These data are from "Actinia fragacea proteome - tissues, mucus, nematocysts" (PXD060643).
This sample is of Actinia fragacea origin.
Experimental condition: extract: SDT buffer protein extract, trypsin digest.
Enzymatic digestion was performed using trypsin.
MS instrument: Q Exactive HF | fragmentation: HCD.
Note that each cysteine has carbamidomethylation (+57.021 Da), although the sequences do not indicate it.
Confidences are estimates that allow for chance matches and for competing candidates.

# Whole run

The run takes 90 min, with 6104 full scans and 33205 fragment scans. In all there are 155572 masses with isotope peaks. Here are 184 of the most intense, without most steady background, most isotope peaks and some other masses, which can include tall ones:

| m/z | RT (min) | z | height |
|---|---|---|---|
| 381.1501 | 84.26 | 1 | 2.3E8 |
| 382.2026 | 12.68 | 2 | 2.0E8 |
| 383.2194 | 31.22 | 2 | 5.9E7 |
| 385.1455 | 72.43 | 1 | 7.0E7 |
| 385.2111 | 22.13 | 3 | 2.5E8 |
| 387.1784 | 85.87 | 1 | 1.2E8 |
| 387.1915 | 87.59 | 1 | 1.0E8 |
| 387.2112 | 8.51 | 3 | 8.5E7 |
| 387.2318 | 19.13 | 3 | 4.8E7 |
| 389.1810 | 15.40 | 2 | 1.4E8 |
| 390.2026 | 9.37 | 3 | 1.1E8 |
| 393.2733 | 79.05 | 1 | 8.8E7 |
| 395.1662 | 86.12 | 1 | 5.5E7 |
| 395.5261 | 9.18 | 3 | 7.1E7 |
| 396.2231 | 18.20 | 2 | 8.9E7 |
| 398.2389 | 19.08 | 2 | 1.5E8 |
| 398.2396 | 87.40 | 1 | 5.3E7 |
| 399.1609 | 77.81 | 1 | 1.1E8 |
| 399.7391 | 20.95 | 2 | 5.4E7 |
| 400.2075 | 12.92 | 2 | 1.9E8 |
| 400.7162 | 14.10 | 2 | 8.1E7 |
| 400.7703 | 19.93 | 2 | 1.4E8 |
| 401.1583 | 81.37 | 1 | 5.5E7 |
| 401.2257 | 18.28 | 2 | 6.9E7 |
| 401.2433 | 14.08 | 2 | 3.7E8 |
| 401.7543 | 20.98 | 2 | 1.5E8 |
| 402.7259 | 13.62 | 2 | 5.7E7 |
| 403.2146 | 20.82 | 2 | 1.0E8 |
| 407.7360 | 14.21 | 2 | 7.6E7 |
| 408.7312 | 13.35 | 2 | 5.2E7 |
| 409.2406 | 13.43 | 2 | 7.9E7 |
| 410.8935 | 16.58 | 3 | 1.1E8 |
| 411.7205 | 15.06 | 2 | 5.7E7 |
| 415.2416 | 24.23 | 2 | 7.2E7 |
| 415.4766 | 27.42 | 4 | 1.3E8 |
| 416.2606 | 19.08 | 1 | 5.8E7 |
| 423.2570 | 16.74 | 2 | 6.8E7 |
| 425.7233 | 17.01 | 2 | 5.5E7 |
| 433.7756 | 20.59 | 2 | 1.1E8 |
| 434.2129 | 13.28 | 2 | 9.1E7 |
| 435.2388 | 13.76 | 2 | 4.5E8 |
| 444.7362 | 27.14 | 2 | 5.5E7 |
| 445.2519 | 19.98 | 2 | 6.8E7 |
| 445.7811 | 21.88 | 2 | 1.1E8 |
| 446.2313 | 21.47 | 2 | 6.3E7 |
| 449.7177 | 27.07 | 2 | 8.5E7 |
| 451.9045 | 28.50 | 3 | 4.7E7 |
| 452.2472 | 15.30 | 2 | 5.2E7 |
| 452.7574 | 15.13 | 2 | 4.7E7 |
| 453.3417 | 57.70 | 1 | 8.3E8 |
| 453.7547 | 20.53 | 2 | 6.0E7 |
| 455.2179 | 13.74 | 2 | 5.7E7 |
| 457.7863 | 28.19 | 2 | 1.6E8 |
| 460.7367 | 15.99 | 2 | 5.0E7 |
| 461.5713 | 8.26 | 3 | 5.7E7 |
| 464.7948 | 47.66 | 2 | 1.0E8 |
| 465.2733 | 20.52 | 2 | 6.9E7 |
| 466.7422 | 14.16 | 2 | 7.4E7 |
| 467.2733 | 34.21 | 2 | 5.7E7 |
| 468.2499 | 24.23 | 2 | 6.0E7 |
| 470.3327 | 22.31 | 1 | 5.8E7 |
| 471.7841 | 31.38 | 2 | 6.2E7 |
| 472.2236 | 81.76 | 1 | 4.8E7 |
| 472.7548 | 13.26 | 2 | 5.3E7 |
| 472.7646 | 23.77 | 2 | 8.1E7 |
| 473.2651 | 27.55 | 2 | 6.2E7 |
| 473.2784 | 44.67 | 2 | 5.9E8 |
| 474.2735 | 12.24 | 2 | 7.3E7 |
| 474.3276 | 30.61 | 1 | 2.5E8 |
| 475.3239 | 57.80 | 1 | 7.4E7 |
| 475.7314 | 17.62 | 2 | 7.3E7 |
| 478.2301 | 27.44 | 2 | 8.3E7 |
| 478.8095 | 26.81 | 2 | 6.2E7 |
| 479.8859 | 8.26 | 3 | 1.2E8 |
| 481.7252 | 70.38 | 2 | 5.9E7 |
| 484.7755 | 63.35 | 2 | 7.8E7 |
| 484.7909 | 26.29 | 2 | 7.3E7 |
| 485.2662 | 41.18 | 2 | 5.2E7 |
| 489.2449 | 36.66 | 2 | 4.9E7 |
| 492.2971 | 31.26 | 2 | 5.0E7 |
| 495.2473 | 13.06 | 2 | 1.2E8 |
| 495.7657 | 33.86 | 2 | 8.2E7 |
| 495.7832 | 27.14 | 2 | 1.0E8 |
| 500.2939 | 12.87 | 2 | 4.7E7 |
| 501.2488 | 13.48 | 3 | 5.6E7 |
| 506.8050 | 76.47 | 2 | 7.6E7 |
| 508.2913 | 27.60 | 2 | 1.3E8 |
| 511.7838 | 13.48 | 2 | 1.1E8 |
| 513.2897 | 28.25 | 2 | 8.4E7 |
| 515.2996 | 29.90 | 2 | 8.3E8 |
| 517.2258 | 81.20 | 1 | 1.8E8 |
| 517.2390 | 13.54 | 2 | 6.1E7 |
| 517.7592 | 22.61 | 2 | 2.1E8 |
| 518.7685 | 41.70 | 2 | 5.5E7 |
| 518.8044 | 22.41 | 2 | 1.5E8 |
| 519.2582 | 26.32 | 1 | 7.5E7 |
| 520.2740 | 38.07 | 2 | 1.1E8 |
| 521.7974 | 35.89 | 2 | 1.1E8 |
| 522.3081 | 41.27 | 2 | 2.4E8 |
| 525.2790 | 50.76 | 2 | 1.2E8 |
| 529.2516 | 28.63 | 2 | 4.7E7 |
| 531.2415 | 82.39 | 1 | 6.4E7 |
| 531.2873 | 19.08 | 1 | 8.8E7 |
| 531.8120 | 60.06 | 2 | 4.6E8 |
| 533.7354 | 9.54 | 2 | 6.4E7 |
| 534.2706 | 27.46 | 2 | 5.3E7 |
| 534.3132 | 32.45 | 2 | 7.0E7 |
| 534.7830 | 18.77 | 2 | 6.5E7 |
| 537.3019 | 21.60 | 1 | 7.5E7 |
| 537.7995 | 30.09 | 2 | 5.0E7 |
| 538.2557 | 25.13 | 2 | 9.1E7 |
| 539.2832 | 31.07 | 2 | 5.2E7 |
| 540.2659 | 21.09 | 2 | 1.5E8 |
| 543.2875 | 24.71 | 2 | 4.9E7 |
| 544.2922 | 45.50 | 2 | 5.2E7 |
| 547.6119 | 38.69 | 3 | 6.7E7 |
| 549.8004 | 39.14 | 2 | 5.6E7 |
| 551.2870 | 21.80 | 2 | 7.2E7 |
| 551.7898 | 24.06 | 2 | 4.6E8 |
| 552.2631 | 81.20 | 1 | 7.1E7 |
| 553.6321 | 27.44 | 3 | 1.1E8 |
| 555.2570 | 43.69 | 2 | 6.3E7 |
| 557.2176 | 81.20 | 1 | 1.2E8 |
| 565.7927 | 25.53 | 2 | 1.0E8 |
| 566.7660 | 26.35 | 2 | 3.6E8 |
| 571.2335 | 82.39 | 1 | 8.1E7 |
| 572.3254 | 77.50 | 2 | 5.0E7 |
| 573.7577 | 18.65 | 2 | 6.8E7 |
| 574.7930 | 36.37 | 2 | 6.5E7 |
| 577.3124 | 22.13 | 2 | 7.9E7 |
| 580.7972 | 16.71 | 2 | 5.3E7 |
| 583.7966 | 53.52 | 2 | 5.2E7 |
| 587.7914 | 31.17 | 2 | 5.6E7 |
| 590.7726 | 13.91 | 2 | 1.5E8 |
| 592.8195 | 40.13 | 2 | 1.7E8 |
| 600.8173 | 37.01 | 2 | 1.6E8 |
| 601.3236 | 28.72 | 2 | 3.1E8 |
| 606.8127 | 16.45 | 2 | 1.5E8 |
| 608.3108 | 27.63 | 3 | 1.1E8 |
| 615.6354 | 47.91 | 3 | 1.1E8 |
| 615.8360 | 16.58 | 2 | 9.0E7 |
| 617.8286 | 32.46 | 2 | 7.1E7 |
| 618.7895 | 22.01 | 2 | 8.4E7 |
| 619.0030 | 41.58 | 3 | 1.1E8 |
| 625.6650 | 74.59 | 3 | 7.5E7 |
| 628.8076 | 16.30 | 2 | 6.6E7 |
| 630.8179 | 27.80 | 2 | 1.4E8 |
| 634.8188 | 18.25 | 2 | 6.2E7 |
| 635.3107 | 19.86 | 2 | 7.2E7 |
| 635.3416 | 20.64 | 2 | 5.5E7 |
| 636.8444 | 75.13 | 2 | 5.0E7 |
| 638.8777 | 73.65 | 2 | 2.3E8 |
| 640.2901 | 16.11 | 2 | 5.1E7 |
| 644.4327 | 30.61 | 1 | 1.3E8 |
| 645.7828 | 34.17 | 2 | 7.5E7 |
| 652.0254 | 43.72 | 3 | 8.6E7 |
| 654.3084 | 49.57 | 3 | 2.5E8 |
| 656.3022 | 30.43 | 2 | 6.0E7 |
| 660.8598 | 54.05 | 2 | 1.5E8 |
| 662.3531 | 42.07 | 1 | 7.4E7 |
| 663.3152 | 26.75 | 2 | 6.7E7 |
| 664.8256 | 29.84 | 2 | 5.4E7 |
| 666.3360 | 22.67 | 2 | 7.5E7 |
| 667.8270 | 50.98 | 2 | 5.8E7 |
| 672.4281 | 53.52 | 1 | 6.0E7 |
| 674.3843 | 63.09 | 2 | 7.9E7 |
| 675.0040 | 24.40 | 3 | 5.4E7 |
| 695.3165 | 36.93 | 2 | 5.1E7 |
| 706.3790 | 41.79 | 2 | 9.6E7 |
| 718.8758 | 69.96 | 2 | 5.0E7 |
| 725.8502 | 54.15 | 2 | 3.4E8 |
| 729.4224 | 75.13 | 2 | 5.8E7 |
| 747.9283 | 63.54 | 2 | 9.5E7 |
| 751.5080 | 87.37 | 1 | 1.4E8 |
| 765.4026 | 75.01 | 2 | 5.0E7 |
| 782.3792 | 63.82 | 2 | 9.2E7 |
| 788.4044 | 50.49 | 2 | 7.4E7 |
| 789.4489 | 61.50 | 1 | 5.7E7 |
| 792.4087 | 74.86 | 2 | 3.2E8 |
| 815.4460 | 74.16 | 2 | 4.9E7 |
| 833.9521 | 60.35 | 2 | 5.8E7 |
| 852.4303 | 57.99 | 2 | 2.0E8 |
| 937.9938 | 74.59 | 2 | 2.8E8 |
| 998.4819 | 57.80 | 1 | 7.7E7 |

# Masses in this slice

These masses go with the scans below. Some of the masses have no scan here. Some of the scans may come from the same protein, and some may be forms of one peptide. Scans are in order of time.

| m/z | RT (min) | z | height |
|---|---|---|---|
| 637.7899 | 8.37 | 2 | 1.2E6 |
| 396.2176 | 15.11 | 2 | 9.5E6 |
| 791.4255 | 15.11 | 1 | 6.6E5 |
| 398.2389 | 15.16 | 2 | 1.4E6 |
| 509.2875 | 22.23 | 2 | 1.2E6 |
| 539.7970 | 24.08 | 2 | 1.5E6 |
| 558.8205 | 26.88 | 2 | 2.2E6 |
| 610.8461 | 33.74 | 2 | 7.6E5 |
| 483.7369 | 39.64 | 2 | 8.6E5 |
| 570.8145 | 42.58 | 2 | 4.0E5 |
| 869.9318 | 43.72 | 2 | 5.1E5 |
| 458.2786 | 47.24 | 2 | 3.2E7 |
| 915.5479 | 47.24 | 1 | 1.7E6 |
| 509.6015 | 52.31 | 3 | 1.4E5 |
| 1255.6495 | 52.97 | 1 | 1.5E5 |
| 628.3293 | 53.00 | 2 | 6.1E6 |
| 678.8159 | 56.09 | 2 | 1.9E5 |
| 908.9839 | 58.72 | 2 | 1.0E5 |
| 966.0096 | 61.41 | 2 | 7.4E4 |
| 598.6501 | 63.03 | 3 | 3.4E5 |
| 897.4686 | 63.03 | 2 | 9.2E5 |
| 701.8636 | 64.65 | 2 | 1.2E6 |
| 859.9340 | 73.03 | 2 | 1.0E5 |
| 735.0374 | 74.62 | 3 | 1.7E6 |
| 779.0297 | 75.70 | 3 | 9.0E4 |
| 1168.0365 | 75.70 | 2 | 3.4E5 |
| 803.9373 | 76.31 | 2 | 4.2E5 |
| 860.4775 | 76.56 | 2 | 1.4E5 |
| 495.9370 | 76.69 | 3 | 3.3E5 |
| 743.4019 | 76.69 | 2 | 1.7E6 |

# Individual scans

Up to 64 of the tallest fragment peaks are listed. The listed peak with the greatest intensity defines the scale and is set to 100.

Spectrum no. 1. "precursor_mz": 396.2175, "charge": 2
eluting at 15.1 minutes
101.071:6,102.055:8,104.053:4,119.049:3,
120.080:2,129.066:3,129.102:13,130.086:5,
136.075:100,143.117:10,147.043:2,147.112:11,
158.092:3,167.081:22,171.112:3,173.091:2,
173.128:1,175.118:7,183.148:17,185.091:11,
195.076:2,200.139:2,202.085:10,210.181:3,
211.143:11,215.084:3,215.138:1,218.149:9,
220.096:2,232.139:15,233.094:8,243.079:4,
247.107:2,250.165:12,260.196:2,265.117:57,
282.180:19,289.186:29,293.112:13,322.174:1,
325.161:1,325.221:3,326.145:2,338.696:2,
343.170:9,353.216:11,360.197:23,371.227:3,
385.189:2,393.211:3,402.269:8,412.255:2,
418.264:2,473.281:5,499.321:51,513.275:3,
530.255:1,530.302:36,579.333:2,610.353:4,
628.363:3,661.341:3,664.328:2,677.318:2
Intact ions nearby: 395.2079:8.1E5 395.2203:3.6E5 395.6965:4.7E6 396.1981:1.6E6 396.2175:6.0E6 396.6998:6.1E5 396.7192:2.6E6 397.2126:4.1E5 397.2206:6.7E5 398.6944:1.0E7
Fragment ions: 147.112 [y1]; 218.149 [y2]; 289.186 [y3]; 402.269 [y4]; 499.321 [y5]; 250.165 [y5++]; 628.363 [y6]; 293.112 [b2]; 129.102 [y1-H2O]; 130.086 [y1-NH3]; 200.139 [y2-H2O]; 610.353 [y6-H2O]; 265.117 [a2]; 183.148 [int. PI-CO]; 211.143 [int. PI]; 282.180 [int. PIA]; 353.216 [int. PIAA]; 102.055 [imm. E]; 136.075 [imm. Y]
Peptide: YEPIAAK (99%)
From: Aminopeptidase (LOC116307796, A0A6P8J852, Actinia tenebrosa)

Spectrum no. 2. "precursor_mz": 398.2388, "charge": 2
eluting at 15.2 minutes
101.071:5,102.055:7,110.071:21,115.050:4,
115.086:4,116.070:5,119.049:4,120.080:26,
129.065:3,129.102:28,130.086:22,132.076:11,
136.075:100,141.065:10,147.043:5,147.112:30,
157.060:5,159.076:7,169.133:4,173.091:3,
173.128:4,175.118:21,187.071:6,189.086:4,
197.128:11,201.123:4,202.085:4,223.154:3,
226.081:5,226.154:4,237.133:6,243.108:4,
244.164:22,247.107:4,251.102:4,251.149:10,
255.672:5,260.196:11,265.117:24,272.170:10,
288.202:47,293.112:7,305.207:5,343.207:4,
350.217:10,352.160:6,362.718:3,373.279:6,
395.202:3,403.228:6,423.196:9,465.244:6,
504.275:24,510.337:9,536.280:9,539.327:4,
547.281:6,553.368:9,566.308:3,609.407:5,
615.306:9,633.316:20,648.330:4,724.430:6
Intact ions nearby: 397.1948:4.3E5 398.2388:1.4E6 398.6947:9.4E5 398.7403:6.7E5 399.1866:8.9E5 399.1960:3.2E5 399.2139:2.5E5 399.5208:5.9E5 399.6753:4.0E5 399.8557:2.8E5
Fragment ions: 147.112 [y1]; 260.196 [y2]; 373.279 [y3]; 510.337 [y4]; 255.672 [y4++]; 609.407 [y5]; 305.207 [y5++]; 724.430 [y6]; 362.718 [y6++]; 187.071 [b2]; 423.196 [b4]; 536.280 [b5]; 129.102 [y1-H2O]; 130.086 [y1-NH3]; 159.076 [a2]; 395.202 [a4]; 350.217 [int. VHL]; 352.160 [int. DVH]; 465.244 [int. DVHL]; 110.071 [imm. H]
Peptide: ADVHLIK (99%)
From: 60S acidic ribosomal protein P0 (LOC116299765, A0A6P8IEL0, Actinia tenebrosa)

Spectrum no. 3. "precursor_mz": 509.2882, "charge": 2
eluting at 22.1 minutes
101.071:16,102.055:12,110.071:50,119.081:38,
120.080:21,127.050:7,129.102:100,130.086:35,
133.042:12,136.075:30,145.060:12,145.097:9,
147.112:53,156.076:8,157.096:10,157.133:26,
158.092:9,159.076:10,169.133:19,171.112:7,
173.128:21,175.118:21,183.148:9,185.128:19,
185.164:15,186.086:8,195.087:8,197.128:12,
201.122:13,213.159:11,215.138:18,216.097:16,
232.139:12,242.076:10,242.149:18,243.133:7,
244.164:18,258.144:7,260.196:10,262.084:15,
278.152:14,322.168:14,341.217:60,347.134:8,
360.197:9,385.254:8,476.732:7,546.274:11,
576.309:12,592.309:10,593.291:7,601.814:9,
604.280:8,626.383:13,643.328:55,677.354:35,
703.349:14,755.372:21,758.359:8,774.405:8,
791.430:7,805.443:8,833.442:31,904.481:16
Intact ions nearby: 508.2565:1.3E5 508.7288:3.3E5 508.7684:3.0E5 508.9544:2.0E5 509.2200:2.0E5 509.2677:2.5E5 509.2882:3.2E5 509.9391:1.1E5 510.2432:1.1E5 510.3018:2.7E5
Fragment ions: 175.118 [y1]; 232.139 [y2]; 576.309 [y6]; 677.354 [y7]; 833.442 [y9]; 904.481 [y10]; 185.128 [b2]; 242.149 [b3]; 341.217 [b4]; 158.092 [y1-NH3]; 157.133 [a2]; 258.144 [int. GVT]
Peptide: IAGVTGSVTGR (99%)
From: Aminopeptidase (LOC116307796, A0A6P8J852, Actinia tenebrosa)

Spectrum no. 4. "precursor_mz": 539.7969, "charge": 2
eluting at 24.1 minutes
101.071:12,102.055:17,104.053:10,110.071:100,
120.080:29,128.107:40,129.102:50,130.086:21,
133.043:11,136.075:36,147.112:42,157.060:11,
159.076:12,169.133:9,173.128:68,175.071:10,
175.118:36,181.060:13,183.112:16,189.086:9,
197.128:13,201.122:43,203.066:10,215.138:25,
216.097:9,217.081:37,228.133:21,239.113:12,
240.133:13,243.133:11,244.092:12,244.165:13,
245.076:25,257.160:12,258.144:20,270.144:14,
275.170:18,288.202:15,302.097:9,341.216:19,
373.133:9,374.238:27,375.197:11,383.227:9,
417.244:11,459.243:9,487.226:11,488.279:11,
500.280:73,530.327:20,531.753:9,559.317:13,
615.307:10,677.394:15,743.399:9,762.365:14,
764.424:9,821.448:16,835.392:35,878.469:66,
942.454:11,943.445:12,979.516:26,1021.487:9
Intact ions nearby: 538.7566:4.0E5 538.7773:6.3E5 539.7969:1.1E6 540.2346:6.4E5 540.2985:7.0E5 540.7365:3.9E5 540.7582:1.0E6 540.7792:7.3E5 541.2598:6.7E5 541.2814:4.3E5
Fragment ions: 147.112 [y1]; 275.170 [y2]; 374.238 [y3]; 530.327 [y5]; 677.394 [y6]; 764.424 [y7]; 821.448 [y8]; 878.469 [y9]; 979.516 [y10]; 201.122 [b2]; 258.144 [b3]; 129.102 [y1-H2O]; 130.086 [y1-NH3]; 257.160 [y2-H2O]; 183.112 [b2-H2O]; 240.133 [b3-H2O]; 173.128 [a2]; 216.097 [int. TGG]; 101.071 [imm. Q]; 120.080 [imm. F]
Peptide: VTGGSFGVVQK (99%)
From: Uncharacterized protein LOC116300887 (LOC116300887, A0A6P8IGA9, Actinia tenebrosa)

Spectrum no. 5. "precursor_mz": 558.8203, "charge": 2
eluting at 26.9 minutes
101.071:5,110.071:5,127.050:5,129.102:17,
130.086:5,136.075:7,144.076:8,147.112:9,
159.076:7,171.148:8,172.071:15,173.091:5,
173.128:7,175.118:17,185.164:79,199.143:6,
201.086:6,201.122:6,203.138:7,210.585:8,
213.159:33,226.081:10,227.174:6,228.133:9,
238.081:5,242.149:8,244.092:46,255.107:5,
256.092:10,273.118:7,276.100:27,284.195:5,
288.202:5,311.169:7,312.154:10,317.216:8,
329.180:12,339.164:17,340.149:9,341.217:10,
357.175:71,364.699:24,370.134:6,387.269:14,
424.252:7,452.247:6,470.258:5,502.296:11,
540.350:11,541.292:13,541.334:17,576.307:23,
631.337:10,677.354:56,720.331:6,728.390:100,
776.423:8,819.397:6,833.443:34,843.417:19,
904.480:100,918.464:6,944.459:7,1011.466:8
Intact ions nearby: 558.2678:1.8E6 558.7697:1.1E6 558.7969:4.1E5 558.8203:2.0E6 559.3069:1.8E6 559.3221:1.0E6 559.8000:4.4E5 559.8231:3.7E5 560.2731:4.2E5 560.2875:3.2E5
Compared with scan 3, this peptide measures about 99.06 Da heavier. Shared peaks include that scan's y1, y6, y7, y9 and y10. Moved by the same mass: that scan's b2 to 284.195 (b3 here), b3 to 341.217 (b4 here).
Fragment ions: 175.118 [y1]; 576.307 [y6]; 677.354 [y7]; 776.423 [y8]; 833.443 [y9]; 904.480 [y10]; 213.159 [b2]; 284.195 [b3]; 341.217 [b4]; 541.334 [b6]; 185.164 [a2]; 228.133 [int. AGV]; 242.149 [int. IAG]; 329.180 [int. AGVT]
Peptide: VIAGVTGSVTGR (99%)
From: Aminopeptidase (LOC116307796, A0A6P8J852, Actinia tenebrosa)

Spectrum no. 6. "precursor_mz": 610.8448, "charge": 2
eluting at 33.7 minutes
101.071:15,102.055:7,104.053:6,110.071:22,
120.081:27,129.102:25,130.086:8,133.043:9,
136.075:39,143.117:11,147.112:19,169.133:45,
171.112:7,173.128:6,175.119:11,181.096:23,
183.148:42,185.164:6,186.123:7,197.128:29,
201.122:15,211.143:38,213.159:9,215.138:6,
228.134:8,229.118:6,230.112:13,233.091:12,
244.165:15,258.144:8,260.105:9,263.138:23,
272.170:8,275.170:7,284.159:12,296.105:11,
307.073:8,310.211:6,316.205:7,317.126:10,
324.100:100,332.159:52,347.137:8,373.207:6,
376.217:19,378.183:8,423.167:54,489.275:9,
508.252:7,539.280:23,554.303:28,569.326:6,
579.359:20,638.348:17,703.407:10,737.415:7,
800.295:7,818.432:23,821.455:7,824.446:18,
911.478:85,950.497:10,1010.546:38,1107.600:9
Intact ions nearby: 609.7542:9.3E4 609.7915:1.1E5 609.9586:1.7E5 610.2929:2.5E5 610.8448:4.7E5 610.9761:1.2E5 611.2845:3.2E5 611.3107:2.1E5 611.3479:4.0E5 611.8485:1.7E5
Fragment ions: 147.112 [y1]; 275.170 [y2]; 376.217 [y3]; 539.280 [y4]; 638.348 [y5]; 737.415 [y6]; 824.446 [y7]; 911.478 [y8]; 1010.546 [y9]; 1107.600 [y10]; 554.303 [y10++]; 211.143 [b2]; 310.211 [b3]; 129.102 [y1-H2O]; 130.086 [y1-NH3]; 258.144 [y2-NH3]; 183.148 [a2]; 284.159 [int. PVS]; 373.207 [int. VSSV]; 569.326 [int. PVSSVV]; 101.071 [imm. Q]; 136.075 [imm. Y]
Peptide: IPVSSVVYTQK (99%)
From: Mammalian ependymin-related protein 1-like (LOC116299581, A0A6P8I695, Actinia tenebrosa)

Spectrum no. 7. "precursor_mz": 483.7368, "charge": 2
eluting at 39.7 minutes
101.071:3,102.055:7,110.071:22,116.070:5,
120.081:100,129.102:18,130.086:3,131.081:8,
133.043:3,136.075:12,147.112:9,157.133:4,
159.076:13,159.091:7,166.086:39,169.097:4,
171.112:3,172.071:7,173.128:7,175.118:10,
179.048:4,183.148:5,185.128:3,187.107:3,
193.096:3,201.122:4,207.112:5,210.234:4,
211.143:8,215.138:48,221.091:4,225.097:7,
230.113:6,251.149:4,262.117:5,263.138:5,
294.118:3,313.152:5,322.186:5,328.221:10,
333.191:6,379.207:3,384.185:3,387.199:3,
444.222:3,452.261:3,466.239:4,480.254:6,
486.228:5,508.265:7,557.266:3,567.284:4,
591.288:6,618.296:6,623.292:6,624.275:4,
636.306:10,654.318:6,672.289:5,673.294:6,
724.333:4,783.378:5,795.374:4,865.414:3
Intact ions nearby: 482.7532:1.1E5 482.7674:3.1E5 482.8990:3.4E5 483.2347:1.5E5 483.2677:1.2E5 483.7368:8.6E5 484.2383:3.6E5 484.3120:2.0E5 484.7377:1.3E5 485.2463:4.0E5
Fragment ions: 166.086 [y1]; 313.152 [y2]; 624.275 [y5]; 865.414 [y8]; 159.076 [b2]; 230.113 [b3]; 480.254 [b5]; 567.284 [b6]; 654.318 [b7]; 636.306 [b7-H2O]; 783.378 [b8-H2O]; 131.081 [a2]; 452.261 [a5]; 157.133 [int. AI-CO]; 185.128 [int. AI]; 225.097 [int. HS]; 251.149 [int. IH]; 322.186 [int. AIH]; 379.207 [int. GAIH]; 110.071 [imm. H]; 120.081 [imm. F]
Peptide: TGAIHSSFF (99%)
From: Mammalian ependymin-related protein 1-like (LOC116299581, A0A6P8I695, Actinia tenebrosa)

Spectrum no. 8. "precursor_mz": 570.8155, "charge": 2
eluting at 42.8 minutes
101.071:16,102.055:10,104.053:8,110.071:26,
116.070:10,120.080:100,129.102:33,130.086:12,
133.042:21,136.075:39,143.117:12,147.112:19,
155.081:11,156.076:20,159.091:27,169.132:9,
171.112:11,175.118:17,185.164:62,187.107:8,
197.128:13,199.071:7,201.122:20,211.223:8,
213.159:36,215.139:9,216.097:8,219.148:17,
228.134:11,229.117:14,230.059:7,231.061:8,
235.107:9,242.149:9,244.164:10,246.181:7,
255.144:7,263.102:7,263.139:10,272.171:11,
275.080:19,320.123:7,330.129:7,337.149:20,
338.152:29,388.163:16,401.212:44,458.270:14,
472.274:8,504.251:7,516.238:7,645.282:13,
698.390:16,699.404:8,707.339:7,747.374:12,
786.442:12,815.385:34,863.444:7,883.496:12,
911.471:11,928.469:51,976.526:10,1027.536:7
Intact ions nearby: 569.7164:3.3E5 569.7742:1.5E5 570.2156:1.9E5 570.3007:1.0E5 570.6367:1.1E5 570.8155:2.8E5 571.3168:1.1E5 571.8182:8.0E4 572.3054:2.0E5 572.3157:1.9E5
Fragment ions: 175.118 [y1]; 401.212 [y3]; 516.238 [y4]; 645.282 [y5]; 815.385 [y7]; 928.469 [y8]; 1027.536 [y9]; 213.159 [b2]; 185.164 [a2]; 102.055 [imm. E]
Peptide: IVLGIEDPER (99%)
From: Mammalian ependymin-related protein 1-like (LOC116299581, A0A6P8I695, Actinia tenebrosa)

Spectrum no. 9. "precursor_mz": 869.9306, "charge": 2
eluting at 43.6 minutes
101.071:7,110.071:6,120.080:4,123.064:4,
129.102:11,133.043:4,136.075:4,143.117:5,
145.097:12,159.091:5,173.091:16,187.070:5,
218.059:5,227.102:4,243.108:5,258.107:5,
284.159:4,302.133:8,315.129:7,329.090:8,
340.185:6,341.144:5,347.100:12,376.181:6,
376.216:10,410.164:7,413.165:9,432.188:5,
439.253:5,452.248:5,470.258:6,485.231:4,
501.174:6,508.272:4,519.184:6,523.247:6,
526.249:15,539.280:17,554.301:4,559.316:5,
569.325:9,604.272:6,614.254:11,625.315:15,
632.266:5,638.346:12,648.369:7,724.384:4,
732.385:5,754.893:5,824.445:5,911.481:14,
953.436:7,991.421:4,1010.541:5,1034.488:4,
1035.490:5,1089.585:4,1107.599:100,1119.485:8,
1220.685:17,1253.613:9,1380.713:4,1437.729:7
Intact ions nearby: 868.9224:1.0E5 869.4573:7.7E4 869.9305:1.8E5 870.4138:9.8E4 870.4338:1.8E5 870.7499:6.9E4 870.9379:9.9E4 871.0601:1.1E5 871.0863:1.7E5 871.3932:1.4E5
Compared with scan 6, this peptide measures about 518.17 Da heavier. Recurring here: scan 6's y3, y4, y5, y7, y8, y9, y10 and y10++.
Fragment ions: 376.216 [y3]; 539.280 [y4]; 638.346 [y5]; 824.445 [y7]; 911.481 [y8]; 1010.541 [y9]; 1107.599 [y10]; 554.301 [y10++]; 1220.685 [y11]; 1380.713 [y12]; 1437.729 [y13]; 173.091 [b2]; 302.133 [b3]; 519.184 [b5]; 632.266 [b6]; 129.102 [y1-H2O]; 1089.585 [y10-H2O]; 341.144 [b4-H2O]; 501.174 [b5-H2O]; 614.254 [b6-H2O]; 145.097 [a2]; 604.272 [a6]; 187.070 [int. EG]; 218.059 [int. GC]; 258.107 [int. AEG]; 284.159 [int. PVS]; 329.090 [int. EGC-H2O]; 347.100 [int. EGC]; 470.258 [int. PVSSV]; 569.325 [int. PVSSVV]; 101.071 [imm. Q]; 133.043 [imm. C(cam)]; 136.075 [imm. Y]
Peptide: TAEGCIPVSSVVYTQK (99%)
From: Mammalian ependymin-related protein 1-like (LOC116299581, A0A6P8I695, Actinia tenebrosa)

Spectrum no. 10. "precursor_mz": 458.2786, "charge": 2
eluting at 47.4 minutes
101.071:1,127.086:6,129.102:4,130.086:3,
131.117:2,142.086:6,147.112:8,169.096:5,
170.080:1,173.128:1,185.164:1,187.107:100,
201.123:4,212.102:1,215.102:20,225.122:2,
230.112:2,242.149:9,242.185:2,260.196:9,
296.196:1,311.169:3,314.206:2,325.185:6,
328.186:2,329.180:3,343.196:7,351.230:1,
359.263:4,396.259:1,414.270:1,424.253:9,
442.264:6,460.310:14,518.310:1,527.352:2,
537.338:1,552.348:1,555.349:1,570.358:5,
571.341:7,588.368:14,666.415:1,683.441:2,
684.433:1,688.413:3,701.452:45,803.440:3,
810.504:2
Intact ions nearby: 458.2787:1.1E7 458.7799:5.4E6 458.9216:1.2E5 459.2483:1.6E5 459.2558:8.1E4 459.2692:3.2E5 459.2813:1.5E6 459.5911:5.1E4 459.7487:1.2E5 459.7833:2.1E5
Fragment ions: 147.112 [y1]; 260.196 [y2]; 359.263 [y3]; 460.310 [y4]; 588.368 [y5]; 701.452 [y6]; 351.230 [y6++]; 215.102 [b2]; 328.186 [b3]; 129.102 [y1-H2O]; 130.086 [y1-NH3]; 242.185 [y2-H2O]; 570.358 [y5-H2O]; 571.341 [y5-NH3]; 683.441 [y6-H2O]; 684.433 [y6-NH3]; 187.107 [a2]; 173.128 [int. TV-CO]; 201.123 [int. TV]; 212.102 [int. QT-H2O]; 230.112 [int. QT]; 242.149 [int. LQ]; 296.196 [int. TVL-H2O]; 311.169 [int. QTV-H2O]; 314.206 [int. TVL]; 325.185 [int. LQT-H2O]; 329.180 [int. QTV]; 343.196 [int. LQT]; 442.264 [int. VLQT]; 101.071 [imm. Q]
Peptide: DVLQTVLK (99%)
From: DELTA-actitoxin-Afr1c (A0A515MEN7, Actinia fragacea)

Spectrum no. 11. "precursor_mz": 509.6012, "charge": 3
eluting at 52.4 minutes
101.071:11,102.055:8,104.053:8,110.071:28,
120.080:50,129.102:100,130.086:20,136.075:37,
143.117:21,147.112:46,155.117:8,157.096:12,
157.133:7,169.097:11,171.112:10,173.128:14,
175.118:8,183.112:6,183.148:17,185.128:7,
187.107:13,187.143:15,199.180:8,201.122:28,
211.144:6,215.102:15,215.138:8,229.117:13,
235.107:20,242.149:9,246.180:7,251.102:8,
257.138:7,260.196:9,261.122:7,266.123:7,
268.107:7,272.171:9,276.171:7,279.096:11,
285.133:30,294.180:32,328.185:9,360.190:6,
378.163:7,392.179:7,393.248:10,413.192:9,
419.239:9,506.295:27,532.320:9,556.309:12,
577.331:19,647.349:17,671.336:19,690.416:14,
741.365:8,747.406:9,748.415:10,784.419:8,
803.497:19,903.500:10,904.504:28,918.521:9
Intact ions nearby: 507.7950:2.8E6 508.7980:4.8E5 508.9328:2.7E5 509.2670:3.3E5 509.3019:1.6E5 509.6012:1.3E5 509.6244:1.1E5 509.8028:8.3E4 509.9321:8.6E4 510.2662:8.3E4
Fragment ions: 147.112 [y1]; 294.180 [y2]; 393.248 [y3]; 556.309 [y4]; 671.336 [y5]; 784.419 [y6]; 157.096 [b2]; 741.365 [b7]; 130.086 [y1-NH3]; 129.102 [a2]; 276.171 [a3]; 378.163 [int. DYV]; 392.179 [int. LDY]; 413.192 [int. FHQ]; 101.071 [imm. Q]; 110.071 [imm. H]; 120.080 [imm. F]; 136.075 [imm. Y]
Peptide: GVFHQTALDYVFK isolated at M+2 (99%)
From: Rho GTPase-activating protein 26-like (LOC116296252, A0A6P8HXH7, Actinia tenebrosa)

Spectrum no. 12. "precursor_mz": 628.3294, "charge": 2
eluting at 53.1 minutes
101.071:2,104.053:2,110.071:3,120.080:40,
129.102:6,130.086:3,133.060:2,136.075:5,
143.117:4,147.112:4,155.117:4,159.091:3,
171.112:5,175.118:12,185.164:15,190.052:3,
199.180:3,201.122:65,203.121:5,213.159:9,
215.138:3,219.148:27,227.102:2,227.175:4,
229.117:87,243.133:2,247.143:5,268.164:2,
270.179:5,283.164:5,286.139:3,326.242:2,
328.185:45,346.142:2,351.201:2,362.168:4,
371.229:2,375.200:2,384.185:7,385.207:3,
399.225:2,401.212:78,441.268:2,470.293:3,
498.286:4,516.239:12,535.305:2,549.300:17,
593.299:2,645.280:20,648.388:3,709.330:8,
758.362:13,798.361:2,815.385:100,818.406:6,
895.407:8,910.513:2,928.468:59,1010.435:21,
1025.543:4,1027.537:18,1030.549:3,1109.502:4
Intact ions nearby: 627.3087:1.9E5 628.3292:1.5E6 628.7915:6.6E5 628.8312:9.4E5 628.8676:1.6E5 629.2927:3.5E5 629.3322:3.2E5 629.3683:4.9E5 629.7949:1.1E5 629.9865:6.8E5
Relative to scan 8, this peptide measures about 115.03 Da heavier. Recurring here: that scan's y1, y3, y4, y5, y7, y8 and y9. Moved by the same mass: that scan's b2 to 328.185 (b3 here).
Fragment ions: 175.118 [y1]; 401.212 [y3]; 516.239 [y4]; 645.280 [y5]; 758.362 [y6]; 815.385 [y7]; 928.468 [y8]; 1027.537 [y9]; 229.117 [b2]; 328.185 [b3]; 441.268 [b4]; 498.286 [b5]; 384.185 [y3-NH3]; 798.361 [y7-NH3]; 201.122 [a2]; 470.293 [a5]; 143.117 [int. LG-CO]; 171.112 [int. LG]; 185.164 [int. IV-CO]; 213.159 [int. IV]; 215.138 [int. IE-CO]; 227.102 [int. PE]; 243.133 [int. IE]; 270.179 [int. VLG]; 326.242 [int. IVL]
Peptide: DIVLGIEDPER (99%)
From: Mammalian ependymin-related protein 1-like (LOC116299581, A0A6P8I695, Actinia tenebrosa)

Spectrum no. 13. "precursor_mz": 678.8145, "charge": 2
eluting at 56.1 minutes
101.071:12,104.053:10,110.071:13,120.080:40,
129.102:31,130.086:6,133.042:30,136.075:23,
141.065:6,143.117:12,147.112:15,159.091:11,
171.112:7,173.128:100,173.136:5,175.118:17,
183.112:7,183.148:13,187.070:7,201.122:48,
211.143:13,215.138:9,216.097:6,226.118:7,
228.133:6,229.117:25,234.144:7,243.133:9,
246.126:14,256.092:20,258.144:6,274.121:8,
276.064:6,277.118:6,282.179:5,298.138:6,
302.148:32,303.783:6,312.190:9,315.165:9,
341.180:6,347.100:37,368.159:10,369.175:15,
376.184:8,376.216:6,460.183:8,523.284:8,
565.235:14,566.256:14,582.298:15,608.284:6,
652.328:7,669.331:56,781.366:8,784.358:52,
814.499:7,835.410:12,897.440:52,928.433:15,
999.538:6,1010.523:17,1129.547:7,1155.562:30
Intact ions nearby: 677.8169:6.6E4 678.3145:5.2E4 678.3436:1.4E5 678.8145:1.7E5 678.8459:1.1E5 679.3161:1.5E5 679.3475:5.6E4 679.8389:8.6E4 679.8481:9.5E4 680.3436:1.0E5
Fragment ions: 175.118 [y1]; 582.298 [y4]; 669.331 [y5]; 784.358 [y6]; 897.440 [y7]; 1010.523 [y8]; 187.070 [b2]; 347.100 [b3]; 460.183 [b4]; 120.080 [imm. F]; 133.042 [imm. C(cam)]; 136.075 [imm. Y]
Peptide: ADCLLDSPYFR (99%)
From: Rho GTPase-activating protein 26-like (LOC116296252, A0A6P8HXH7, Actinia tenebrosa)

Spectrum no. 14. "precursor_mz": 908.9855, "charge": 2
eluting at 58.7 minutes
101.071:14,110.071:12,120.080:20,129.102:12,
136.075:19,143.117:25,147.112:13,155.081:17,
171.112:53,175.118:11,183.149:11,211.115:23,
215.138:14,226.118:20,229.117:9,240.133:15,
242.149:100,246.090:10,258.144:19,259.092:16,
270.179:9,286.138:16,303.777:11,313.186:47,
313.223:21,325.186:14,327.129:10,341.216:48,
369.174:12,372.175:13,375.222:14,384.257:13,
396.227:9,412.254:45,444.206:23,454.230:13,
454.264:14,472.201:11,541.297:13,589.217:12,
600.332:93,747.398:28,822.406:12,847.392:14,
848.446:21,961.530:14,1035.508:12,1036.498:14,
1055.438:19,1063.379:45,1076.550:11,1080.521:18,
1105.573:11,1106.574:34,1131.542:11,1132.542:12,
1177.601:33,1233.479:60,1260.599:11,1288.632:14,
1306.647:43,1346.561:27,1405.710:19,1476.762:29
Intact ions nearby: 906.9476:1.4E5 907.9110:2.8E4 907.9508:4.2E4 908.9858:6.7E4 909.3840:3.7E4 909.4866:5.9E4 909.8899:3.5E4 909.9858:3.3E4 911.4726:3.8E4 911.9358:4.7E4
Fragment ions: 147.112 [y1]; 375.222 [y3]; 600.332 [y5]; 747.398 [y6]; 848.446 [y7]; 961.530 [y8]; 1076.550 [y9]; 1177.601 [y10]; 1306.647 [y11]; 1405.710 [y12]; 1476.762 [y13]; 171.112 [b2]; 242.149 [b3]; 341.216 [b4]; 412.254 [b5]; 129.102 [y1-H2O]; 258.144 [y2-H2O]; 1288.632 [y11-H2O]; 143.117 [a2]; 313.223 [a4]; 384.257 [a5]; 215.138 [int. IT]; 226.118 [int. PQ]; 229.117 [int. VE]; 270.179 [int. VAV]; 313.186 [int. AAVA]; 325.186 [int. PQV]; 454.230 [int. PQVE]; 101.071 [imm. Q]; 120.080 [imm. F]
Peptide: VAAVAVETDITFPQVEK (99%)
From: 60S acidic ribosomal protein P0 (LOC116299765, A0A6P8IEL0, Actinia tenebrosa)

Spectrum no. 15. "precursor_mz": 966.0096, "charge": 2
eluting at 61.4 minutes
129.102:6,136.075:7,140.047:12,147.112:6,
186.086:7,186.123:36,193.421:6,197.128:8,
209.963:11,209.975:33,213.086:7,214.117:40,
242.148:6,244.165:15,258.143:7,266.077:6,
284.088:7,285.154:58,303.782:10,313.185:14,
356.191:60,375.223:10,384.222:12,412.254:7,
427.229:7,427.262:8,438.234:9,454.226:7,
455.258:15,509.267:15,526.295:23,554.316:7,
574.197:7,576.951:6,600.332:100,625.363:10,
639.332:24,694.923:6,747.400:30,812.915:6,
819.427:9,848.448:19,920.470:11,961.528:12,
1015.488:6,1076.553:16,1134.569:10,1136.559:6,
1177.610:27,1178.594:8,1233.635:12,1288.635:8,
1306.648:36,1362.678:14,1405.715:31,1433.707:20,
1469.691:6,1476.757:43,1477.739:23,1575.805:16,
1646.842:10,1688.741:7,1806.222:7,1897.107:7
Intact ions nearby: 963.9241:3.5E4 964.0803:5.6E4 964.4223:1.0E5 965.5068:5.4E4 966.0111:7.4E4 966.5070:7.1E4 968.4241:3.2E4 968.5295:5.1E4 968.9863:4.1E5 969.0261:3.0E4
Compared with scan 14, this peptide measures about 114.05 Da heavier. Shared peaks include scan 14's y6, y7, y8, y9, y10, y11, y12 and y13. Shifted by that mass: scan 14's b2 to 285.154 (b3 here), b3 to 356.191 (b4 here), b4 to 455.258 (b5 here), b5 to 526.295 (b6 here).
Fragment ions: 147.112 [y1]; 375.223 [y3]; 600.332 [y5]; 747.400 [y6]; 848.448 [y7]; 961.528 [y8]; 1076.553 [y9]; 1177.610 [y10]; 1306.648 [y11]; 1405.715 [y12]; 1476.757 [y13]; 1575.805 [y14]; 1646.842 [y15]; 214.117 [b2]; 285.154 [b3]; 356.191 [b4]; 455.258 [b5]; 526.295 [b6]; 625.363 [b7]; 129.102 [y1-H2O]; 258.143 [y2-H2O]; 1288.635 [y11-H2O]; 438.234 [b5-NH3]; 509.267 [b6-NH3]; 186.123 [a2]; 427.262 [a5]; 242.148 [int. VAA]; 313.185 [int. AAVA]; 454.226 [int. PQVE]
Peptide: NVAAVAVETDITFPQVEK (99%)
From: 60S acidic ribosomal protein P0 (LOC116299765, A0A6P8IEL0, Actinia tenebrosa)

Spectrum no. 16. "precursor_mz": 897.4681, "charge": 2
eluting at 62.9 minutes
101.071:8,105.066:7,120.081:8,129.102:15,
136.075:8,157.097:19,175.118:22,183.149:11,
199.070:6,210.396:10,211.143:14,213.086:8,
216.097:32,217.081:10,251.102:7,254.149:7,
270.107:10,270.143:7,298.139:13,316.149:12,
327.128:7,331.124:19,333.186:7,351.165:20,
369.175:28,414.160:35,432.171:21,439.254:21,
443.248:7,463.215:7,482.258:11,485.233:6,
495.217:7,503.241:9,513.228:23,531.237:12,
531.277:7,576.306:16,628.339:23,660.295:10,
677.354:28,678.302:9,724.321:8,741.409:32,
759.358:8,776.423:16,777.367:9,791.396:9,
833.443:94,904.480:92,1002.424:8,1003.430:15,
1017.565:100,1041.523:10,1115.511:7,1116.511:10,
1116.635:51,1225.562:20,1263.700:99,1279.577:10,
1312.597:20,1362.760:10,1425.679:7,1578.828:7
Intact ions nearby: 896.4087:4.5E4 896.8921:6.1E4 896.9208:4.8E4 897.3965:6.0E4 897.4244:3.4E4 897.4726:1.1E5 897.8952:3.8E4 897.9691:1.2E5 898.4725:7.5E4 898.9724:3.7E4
Against scan 5, this peptide measures about 677.30 Da heavier. Recurring here: scan 5's y1, y6, y7, y8, y9 and y10.
Fragment ions: 175.118 [y1]; 333.186 [y3]; 576.306 [y6]; 677.354 [y7]; 776.423 [y8]; 833.443 [y9]; 904.480 [y10]; 1017.565 [y11]; 1116.635 [y12]; 1263.700 [y13]; 1362.760 [y14]; 1578.828 [y16]; 216.097 [b2]; 331.124 [b3]; 432.171 [b4]; 531.237 [b5]; 678.302 [b6]; 777.367 [b7]; 199.070 [b2-NH3]; 414.160 [b4-H2O]; 513.228 [b5-H2O]; 660.295 [b6-H2O]; 759.358 [b7-H2O]; 503.241 [a5]; 129.102 [int. GV-CO]; 157.097 [int. GV]; 217.081 [int. DT]; 298.139 [int. DTV-H2O]; 316.149 [int. DTV]; 463.215 [int. DTVF]; 101.071 [imm. Q]; 120.081 [imm. F]
Peptide: SQDTVFVIAGVTGSVTGR (99%)
From: Aminopeptidase (LOC116307796, A0A6P8J852, Actinia tenebrosa)

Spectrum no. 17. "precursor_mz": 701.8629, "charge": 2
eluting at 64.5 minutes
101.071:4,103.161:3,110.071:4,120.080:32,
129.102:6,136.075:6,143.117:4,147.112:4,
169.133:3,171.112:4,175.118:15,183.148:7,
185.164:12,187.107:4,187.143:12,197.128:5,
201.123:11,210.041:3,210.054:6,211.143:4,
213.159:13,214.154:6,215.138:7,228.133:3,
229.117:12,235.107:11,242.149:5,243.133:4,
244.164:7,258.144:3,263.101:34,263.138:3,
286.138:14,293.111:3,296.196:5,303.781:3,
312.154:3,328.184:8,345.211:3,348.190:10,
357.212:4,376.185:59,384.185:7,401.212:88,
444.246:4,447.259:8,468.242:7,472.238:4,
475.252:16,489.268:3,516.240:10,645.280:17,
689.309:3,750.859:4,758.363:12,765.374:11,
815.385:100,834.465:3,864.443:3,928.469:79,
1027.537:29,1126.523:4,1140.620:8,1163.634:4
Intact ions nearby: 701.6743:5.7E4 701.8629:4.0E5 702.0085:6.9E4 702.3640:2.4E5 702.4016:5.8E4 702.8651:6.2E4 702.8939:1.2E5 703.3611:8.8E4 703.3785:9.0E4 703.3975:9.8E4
Against scan 12, the neutral mass is about 147.07 Da heavier. The peaks in common include scan 12's y1, y3, y4, y5, y6, y7, y8 and y9. Shifted by that mass: scan 12's b2 to 376.185 (b3 here), b3 to 475.252 (b4 here).
Fragment ions: 175.118 [y1]; 401.212 [y3]; 516.240 [y4]; 645.280 [y5]; 758.363 [y6]; 815.385 [y7]; 928.469 [y8]; 1027.537 [y9]; 1140.620 [y10]; 263.101 [b2]; 376.185 [b3]; 475.252 [b4]; 384.185 [y3-NH3]; 235.107 [a2]; 348.190 [a3]; 447.259 [a4]; 143.117 [int. LG-CO]; 171.112 [int. LG]; 185.164 [int. IV-CO]; 201.123 [int. DI-CO]; 213.159 [int. IV]; 215.138 [int. IE-CO]; 229.117 [int. DI]; 243.133 [int. IE]; 328.184 [int. DIV]; 120.080 [imm. F]
Peptide: FDIVLGIEDPER (99%)
From: Mammalian ependymin-related protein 1-like (LOC116299581, A0A6P8I695, Actinia tenebrosa)

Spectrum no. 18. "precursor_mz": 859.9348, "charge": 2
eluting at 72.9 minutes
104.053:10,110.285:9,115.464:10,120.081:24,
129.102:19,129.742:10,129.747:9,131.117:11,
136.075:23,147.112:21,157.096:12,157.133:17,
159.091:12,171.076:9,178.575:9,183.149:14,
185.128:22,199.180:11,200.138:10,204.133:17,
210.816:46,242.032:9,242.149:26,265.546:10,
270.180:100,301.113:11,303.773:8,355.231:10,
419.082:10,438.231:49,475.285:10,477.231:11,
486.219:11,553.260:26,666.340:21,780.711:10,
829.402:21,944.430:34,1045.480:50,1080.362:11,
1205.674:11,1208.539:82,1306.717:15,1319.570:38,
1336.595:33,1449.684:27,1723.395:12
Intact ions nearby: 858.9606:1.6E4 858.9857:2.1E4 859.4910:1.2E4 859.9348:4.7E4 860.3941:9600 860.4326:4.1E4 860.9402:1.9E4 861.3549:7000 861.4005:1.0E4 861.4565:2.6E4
Fragment ions: 147.112 [y1]; 204.133 [y2]; 438.231 [y4]; 553.260 [y5]; 666.340 [y6]; 829.402 [y7]; 944.430 [y8]; 1045.480 [y9]; 1208.539 [y10]; 1336.595 [y11]; 1449.684 [y12]; 157.096 [b2]; 270.180 [b3]; 1319.570 [y11-NH3]; 129.102 [a2]; 242.149 [int. LQ]; 355.231 [int. ILQ]; 120.081 [imm. F]; 136.075 [imm. Y]
Peptide: GVILQYTDYLDSFGK (99%)
From: Aminopeptidase (LOC116307796, A0A6P8J852, Actinia tenebrosa)

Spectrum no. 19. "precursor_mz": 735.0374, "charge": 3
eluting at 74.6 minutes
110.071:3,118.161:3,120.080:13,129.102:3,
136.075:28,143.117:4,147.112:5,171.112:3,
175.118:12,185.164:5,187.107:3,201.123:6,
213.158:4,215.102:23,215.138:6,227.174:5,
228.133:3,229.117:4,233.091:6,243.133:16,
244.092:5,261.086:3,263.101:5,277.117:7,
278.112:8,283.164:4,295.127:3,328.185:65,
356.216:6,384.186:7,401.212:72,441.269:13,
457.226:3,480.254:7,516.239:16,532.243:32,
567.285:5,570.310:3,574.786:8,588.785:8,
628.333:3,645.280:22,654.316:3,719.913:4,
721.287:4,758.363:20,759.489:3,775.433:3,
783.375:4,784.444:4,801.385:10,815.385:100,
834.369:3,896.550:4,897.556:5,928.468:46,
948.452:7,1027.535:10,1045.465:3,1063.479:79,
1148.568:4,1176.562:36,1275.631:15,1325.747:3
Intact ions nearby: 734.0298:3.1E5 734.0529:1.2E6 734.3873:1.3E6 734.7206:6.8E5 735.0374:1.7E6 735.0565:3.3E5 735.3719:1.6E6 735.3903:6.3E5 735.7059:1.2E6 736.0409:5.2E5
Relative to scan 17, the neutral mass is about 800.38 Da heavier. Recurring here: scan 17's y1, y3, y4, y5, y6, y7, y8 and y9. Shifted by that mass: that scan's b2 to 1063.479 (b10 here), b3 to 1176.562 (b11 here), b4 to 1275.631 (b12 here).
Fragment ions: 175.118 [y1]; 401.212 [y3]; 516.239 [y4]; 645.280 [y5]; 758.363 [y6]; 815.385 [y7]; 928.468 [y8]; 1027.535 [y9]; 628.333 [y11++]; 480.254 [b5]; 567.285 [b6]; 654.316 [b7]; 801.385 [b8]; 948.452 [b9]; 1063.479 [b10]; 532.243 [b10++]; 1176.562 [b11]; 588.785 [b11++]; 1275.631 [b12]; 384.186 [y3-NH3]; 783.375 [b8-H2O]; 1045.465 [b10-H2O]; 1148.568 [a11]; 143.117 [int. LG-CO]; 171.112 [int. LG]; 185.164 [int. IV-CO]; 201.123 [int. DI-CO]; 213.158 [int. IV]; 215.138 [int. IE-CO]; 229.117 [int. DI]; 243.133 [int. IE]; 263.101 [int. FD]; 328.185 [int. DIV]; 441.269 [int. DIVL]; 110.071 [imm. H]; 120.080 [imm. F]
Peptide: TGAIHSSFFDIVLGIEDPER (99%)
From: Mammalian ependymin-related protein 1-like (LOC116299581, A0A6P8I695, Actinia tenebrosa)

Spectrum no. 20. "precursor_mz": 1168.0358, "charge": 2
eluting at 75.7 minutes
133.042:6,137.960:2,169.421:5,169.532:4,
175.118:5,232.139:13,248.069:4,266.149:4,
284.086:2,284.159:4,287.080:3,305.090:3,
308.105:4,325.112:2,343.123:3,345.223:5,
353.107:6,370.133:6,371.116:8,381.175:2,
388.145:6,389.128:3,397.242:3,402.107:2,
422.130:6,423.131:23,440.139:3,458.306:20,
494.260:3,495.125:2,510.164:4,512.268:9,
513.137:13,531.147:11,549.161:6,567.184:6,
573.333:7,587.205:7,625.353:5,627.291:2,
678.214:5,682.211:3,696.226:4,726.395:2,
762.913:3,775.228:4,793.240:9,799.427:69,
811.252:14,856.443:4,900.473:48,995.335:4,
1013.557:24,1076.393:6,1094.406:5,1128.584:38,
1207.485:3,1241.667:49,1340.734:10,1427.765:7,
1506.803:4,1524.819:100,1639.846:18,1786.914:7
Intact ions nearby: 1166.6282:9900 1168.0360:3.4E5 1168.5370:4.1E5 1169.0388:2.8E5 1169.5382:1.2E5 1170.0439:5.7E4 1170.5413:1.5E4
Fragment ions: 175.118 [y1]; 232.139 [y2]; 345.223 [y3]; 458.306 [y4]; 573.333 [y5]; 799.427 [y7]; 900.473 [y8]; 1013.557 [y9]; 1128.584 [y10]; 1241.667 [y11]; 1340.734 [y12]; 1427.765 [y13]; 1524.819 [y14]; 762.913 [y14++]; 1639.846 [y15]; 1786.914 [y16]; 389.128 [b4]; 549.161 [b5]; 696.226 [b6]; 811.252 [b7]; 995.335 [b9]; 1094.406 [b10]; 1207.485 [b11]; 1506.803 [y14-H2O]; 284.086 [b3-H2O]; 371.116 [b4-H2O]; 531.147 [b5-H2O]; 678.214 [b6-H2O]; 793.240 [b7-H2O]; 1076.393 [b10-H2O]; 248.069 [int. SC]; 266.149 [int. PSV-H2O]; 284.159 [int. PSV]; 287.080 [int. GSC-H2O]; 305.090 [int. GSC]; 308.105 [int. CF]; 397.242 [int. PSVL]; 423.131 [int. CFD]; 510.164 [int. SCFD]; 512.268 [int. PSVLD]; 625.353 [int. PSVLDI]; 133.042 [imm. C(cam)]
Peptide: EDGSCFDPSVLDITPEDLLGR (99%)
From: 60S acidic ribosomal protein P0 (LOC116299765, A0A6P8IEL0, Actinia tenebrosa)

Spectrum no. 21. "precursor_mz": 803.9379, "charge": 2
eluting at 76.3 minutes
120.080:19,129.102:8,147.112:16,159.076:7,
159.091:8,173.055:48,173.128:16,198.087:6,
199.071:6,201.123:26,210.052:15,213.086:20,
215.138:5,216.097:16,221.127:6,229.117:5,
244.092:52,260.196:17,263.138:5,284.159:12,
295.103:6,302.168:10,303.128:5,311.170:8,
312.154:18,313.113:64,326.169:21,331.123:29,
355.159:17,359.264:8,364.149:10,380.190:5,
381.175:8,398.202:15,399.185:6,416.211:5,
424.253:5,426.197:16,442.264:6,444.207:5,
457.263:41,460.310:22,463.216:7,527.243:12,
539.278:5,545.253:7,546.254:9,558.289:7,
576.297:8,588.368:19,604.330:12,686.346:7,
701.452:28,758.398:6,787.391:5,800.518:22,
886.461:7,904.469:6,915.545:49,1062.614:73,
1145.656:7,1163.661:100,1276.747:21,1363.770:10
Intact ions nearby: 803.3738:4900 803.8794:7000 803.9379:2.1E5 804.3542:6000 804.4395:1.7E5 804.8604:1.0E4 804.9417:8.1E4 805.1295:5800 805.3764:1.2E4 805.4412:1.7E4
Against scan 10, the neutral mass is about 691.32 Da heavier. The peaks in common include that scan's y1, y2, y3, y4, y5 and y6.
Fragment ions: 147.112 [y1]; 260.196 [y2]; 359.264 [y3]; 460.310 [y4]; 588.368 [y5]; 701.452 [y6]; 800.518 [y7]; 915.545 [y8]; 1062.614 [y9]; 1163.661 [y10]; 1276.747 [y11]; 1363.770 [y12]; 173.055 [b2]; 244.092 [b3]; 331.123 [b4]; 444.207 [b5]; 545.253 [b6]; 129.102 [y1-H2O]; 1145.656 [y10-H2O]; 313.113 [b4-H2O]; 426.197 [b5-H2O]; 527.243 [b6-H2O]; 216.097 [a3]; 303.128 [a4]; 416.211 [a5]; 159.076 [int. AS]; 173.128 [int. SL-CO]; 201.123 [int. SL]; 215.138 [int. LT]; 284.159 [int. SLT-H2O]; 302.168 [int. SLT]; 364.149 [int. TFD]; 442.264 [int. VLQT]; 463.216 [int. TFDV]; 120.080 [imm. F]
Peptide: DGASLTFDVLQTVLK (99%)
From: DELTA-actitoxin-Afr1c (A0A515MEN7, Actinia fragacea)

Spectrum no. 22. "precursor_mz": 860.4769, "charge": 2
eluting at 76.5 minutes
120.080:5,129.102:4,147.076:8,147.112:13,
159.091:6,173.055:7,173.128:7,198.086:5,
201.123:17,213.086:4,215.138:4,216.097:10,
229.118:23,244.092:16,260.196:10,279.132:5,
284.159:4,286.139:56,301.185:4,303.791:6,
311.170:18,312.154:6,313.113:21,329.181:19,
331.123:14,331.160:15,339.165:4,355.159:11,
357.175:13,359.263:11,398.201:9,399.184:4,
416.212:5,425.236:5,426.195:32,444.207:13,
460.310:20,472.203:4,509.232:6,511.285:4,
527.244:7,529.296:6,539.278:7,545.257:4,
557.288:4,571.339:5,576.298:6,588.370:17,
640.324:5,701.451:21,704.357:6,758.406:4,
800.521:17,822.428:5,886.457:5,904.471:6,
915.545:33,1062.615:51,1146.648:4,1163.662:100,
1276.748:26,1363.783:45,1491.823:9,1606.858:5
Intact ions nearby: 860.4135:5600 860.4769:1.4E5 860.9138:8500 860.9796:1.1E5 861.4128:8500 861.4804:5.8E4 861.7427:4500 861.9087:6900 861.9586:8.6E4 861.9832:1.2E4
Compared with scan 21, the neutral mass is about 113.08 Da heavier. Recurring here: scan 21's y5, y6, y7, y8, y9, y10, y11 and y12. Shifted by that mass: scan 21's b2 to 286.139 (b3 here), b3 to 357.175 (b4 here), b4 to 444.207 (b5 here), b5 to 557.288 (b6 here).
Fragment ions: 147.112 [y1]; 260.196 [y2]; 359.263 [y3]; 460.310 [y4]; 588.370 [y5]; 701.451 [y6]; 800.521 [y7]; 915.545 [y8]; 1062.615 [y9]; 1163.662 [y10]; 1276.748 [y11]; 1363.783 [y12]; 1491.823 [y14]; 1606.858 [y15]; 229.118 [b2]; 286.139 [b3]; 357.175 [b4]; 444.207 [b5]; 557.288 [b6]; 129.102 [y1-H2O]; 571.339 [y5-NH3]; 339.165 [b4-H2O]; 426.195 [b5-H2O]; 539.278 [b6-H2O]; 640.324 [b7-H2O]; 201.123 [a2]; 329.181 [a4]; 416.212 [a5]; 529.296 [a6]; 173.055 [int. DG]; 198.086 [int. GAS-H2O]; 215.138 [int. LT]; 216.097 [int. GAS]; 244.092 [int. DGA]; 331.123 [int. DGAS]; 120.080 [imm. F]
Peptide: IDGASLTFDVLQTVLK (99%)
From: DELTA-actitoxin-Afr1c (A0A515MEN7, Actinia fragacea)

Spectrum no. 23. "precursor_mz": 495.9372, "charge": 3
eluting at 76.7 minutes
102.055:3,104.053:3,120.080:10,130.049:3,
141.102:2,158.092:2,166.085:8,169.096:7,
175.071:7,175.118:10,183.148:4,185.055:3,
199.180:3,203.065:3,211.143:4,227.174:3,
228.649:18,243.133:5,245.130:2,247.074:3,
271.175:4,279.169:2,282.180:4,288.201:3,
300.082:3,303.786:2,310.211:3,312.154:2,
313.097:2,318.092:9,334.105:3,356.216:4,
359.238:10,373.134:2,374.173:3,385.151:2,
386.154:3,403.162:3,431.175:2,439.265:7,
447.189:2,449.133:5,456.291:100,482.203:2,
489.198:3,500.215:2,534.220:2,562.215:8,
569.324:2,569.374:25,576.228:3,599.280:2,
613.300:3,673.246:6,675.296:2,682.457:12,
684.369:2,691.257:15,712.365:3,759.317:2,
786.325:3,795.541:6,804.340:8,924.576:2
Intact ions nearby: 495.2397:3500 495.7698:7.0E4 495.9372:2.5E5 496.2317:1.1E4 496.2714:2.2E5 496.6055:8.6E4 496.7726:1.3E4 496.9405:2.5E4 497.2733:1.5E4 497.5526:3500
Fragment ions: 175.118 [y1]; 288.201 [y2]; 359.238 [y3]; 456.291 [y4]; 228.649 [y4++]; 569.374 [y5]; 682.457 [y6]; 795.541 [y7]; 924.576 [y8]; 203.065 [b2]; 318.092 [b3]; 449.133 [b4]; 562.215 [b5]; 691.257 [b6]; 804.340 [b7]; 158.092 [y1-NH3]; 271.175 [y2-NH3]; 439.265 [y4-NH3]; 185.055 [b2-H2O]; 300.082 [b3-H2O]; 673.246 [b6-H2O]; 786.325 [b7-H2O]; 175.071 [a2]; 534.220 [a5]; 141.102 [int. PA-CO]; 169.096 [int. PA]; 183.148 [int. LP-CO]; 199.180 [int. LL-CO]; 211.143 [int. LP]; 227.174 [int. LL]; 243.133 [int. LE]; 245.130 [int. ML]; 247.074 [int. DM]; 282.180 [int. LPA]; 334.105 [int. SDM]; 356.216 [int. LEL]; 374.173 [int. MLE]; 447.189 [int. SDML]; 489.198 [int. DMLE]; 102.055 [imm. E]; 104.053 [imm. M]
Peptide: DSDMLELLLPAIR (99%)
From: Aminopeptidase (LOC116307796, A0A6P8J852, Actinia tenebrosa)

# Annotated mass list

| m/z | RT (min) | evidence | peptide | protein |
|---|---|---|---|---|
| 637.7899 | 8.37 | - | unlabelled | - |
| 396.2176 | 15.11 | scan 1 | YEPIAAK | Aminopeptidase (A0A6P8J852) |
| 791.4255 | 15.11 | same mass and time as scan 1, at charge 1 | YEPIAAK | Aminopeptidase (A0A6P8J852) |
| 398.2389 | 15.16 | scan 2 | ADVHLIK | 60S acidic ribosomal protein P0 (A0A6P8IEL0) |
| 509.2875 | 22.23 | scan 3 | IAGVTGSVTGR | Aminopeptidase (A0A6P8J852) |
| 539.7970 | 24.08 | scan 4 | VTGGSFGVVQK | Uncharacterized protein LOC116300887 (A0A6P8IGA9) |
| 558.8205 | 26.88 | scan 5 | VIAGVTGSVTGR | Aminopeptidase (A0A6P8J852) |
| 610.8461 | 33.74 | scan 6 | IPVSSVVYTQK | Mammalian ependymin-related protein 1-like (A0A6P8I695) |
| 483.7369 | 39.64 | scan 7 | TGAIHSSFF | Mammalian ependymin-related protein 1-like (A0A6P8I695) |
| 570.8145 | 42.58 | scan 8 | IVLGIEDPER | Mammalian ependymin-related protein 1-like (A0A6P8I695) |
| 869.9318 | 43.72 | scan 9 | TAEGCIPVSSVVYTQK | Mammalian ependymin-related protein 1-like (A0A6P8I695) |
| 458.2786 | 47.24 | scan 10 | DVLQTVLK | DELTA-actitoxin-Afr1c (A0A515MEN7) |
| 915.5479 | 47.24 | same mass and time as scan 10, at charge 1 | DVLQTVLK | DELTA-actitoxin-Afr1c (A0A515MEN7) |
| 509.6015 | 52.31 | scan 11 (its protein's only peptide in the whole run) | GVFHQTALDYVFK isolated at M+2 | Rho GTPase-activating protein 26-like (A0A6P8HXH7) (rests on one peptide) |
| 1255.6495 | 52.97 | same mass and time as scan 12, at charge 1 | DIVLGIEDPER | Mammalian ependymin-related protein 1-like (A0A6P8I695) |
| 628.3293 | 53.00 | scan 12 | DIVLGIEDPER | Mammalian ependymin-related protein 1-like (A0A6P8I695) |
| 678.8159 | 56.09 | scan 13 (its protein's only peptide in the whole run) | ADCLLDSPYFR | Rho GTPase-activating protein 26-like (A0A6P8HXH7) (rests on one peptide) |
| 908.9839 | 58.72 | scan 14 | VAAVAVETDITFPQVEK | 60S acidic ribosomal protein P0 (A0A6P8IEL0) |
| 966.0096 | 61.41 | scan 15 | NVAAVAVETDITFPQVEK | 60S acidic ribosomal protein P0 (A0A6P8IEL0) |
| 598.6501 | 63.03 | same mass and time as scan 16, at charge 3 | SQDTVFVIAGVTGSVTGR | Aminopeptidase (A0A6P8J852) |
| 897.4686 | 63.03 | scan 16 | SQDTVFVIAGVTGSVTGR | Aminopeptidase (A0A6P8J852) |
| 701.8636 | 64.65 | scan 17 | FDIVLGIEDPER | Mammalian ependymin-related protein 1-like (A0A6P8I695) |
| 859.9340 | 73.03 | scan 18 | GVILQYTDYLDSFGK | Aminopeptidase (A0A6P8J852) |
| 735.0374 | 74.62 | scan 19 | TGAIHSSFFDIVLGIEDPER | Mammalian ependymin-related protein 1-like (A0A6P8I695) |
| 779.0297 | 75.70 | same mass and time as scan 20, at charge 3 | EDGSCFDPSVLDITPEDLLGR | 60S acidic ribosomal protein P0 (A0A6P8IEL0) |
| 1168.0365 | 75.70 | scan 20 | EDGSCFDPSVLDITPEDLLGR | 60S acidic ribosomal protein P0 (A0A6P8IEL0) |
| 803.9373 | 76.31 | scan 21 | DGASLTFDVLQTVLK | DELTA-actitoxin-Afr1c (A0A515MEN7) |
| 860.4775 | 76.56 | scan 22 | IDGASLTFDVLQTVLK | DELTA-actitoxin-Afr1c (A0A515MEN7) |
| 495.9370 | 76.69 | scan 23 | DSDMLELLLPAIR | Aminopeptidase (A0A6P8J852) |
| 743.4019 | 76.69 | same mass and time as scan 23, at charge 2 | DSDMLELLLPAIR | Aminopeptidase (A0A6P8J852) |

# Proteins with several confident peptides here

- Scans 1, 3, 5, 16, 18 and 23: 6 peptides of Aminopeptidase (LOC116307796, A0A6P8J852, Actinia tenebrosa). These scans cover residues 591-603, 660-674, 680-686 and 803-820 of its 910 residues.
- Scans 2, 14, 15 and 20: 4 peptides of 60S acidic ribosomal protein P0 (LOC116299765, A0A6P8IEL0, Actinia tenebrosa). These scans cover residues 156-162, 194-214 and 247-264 of its 317 residues.
- Scans 6, 7, 8, 9, 12, 17 and 19: 7 peptides of Mammalian ependymin-related protein 1-like (LOC116299581, A0A6P8I695, Actinia tenebrosa). These scans cover residues 154-189 of its 209 residues.
- Scans 10, 21 and 22: 3 peptides of DELTA-actitoxin-Afr1c (A0A515MEN7, Actinia fragacea). These scans cover residues 9-24 of its 179 residues.
- Scans 11 and 13: 2 peptides of Rho GTPase-activating protein 26-like (LOC116296252, A0A6P8HXH7, Actinia tenebrosa). These scans cover residues 9-19 and 172-184 of its 841 residues.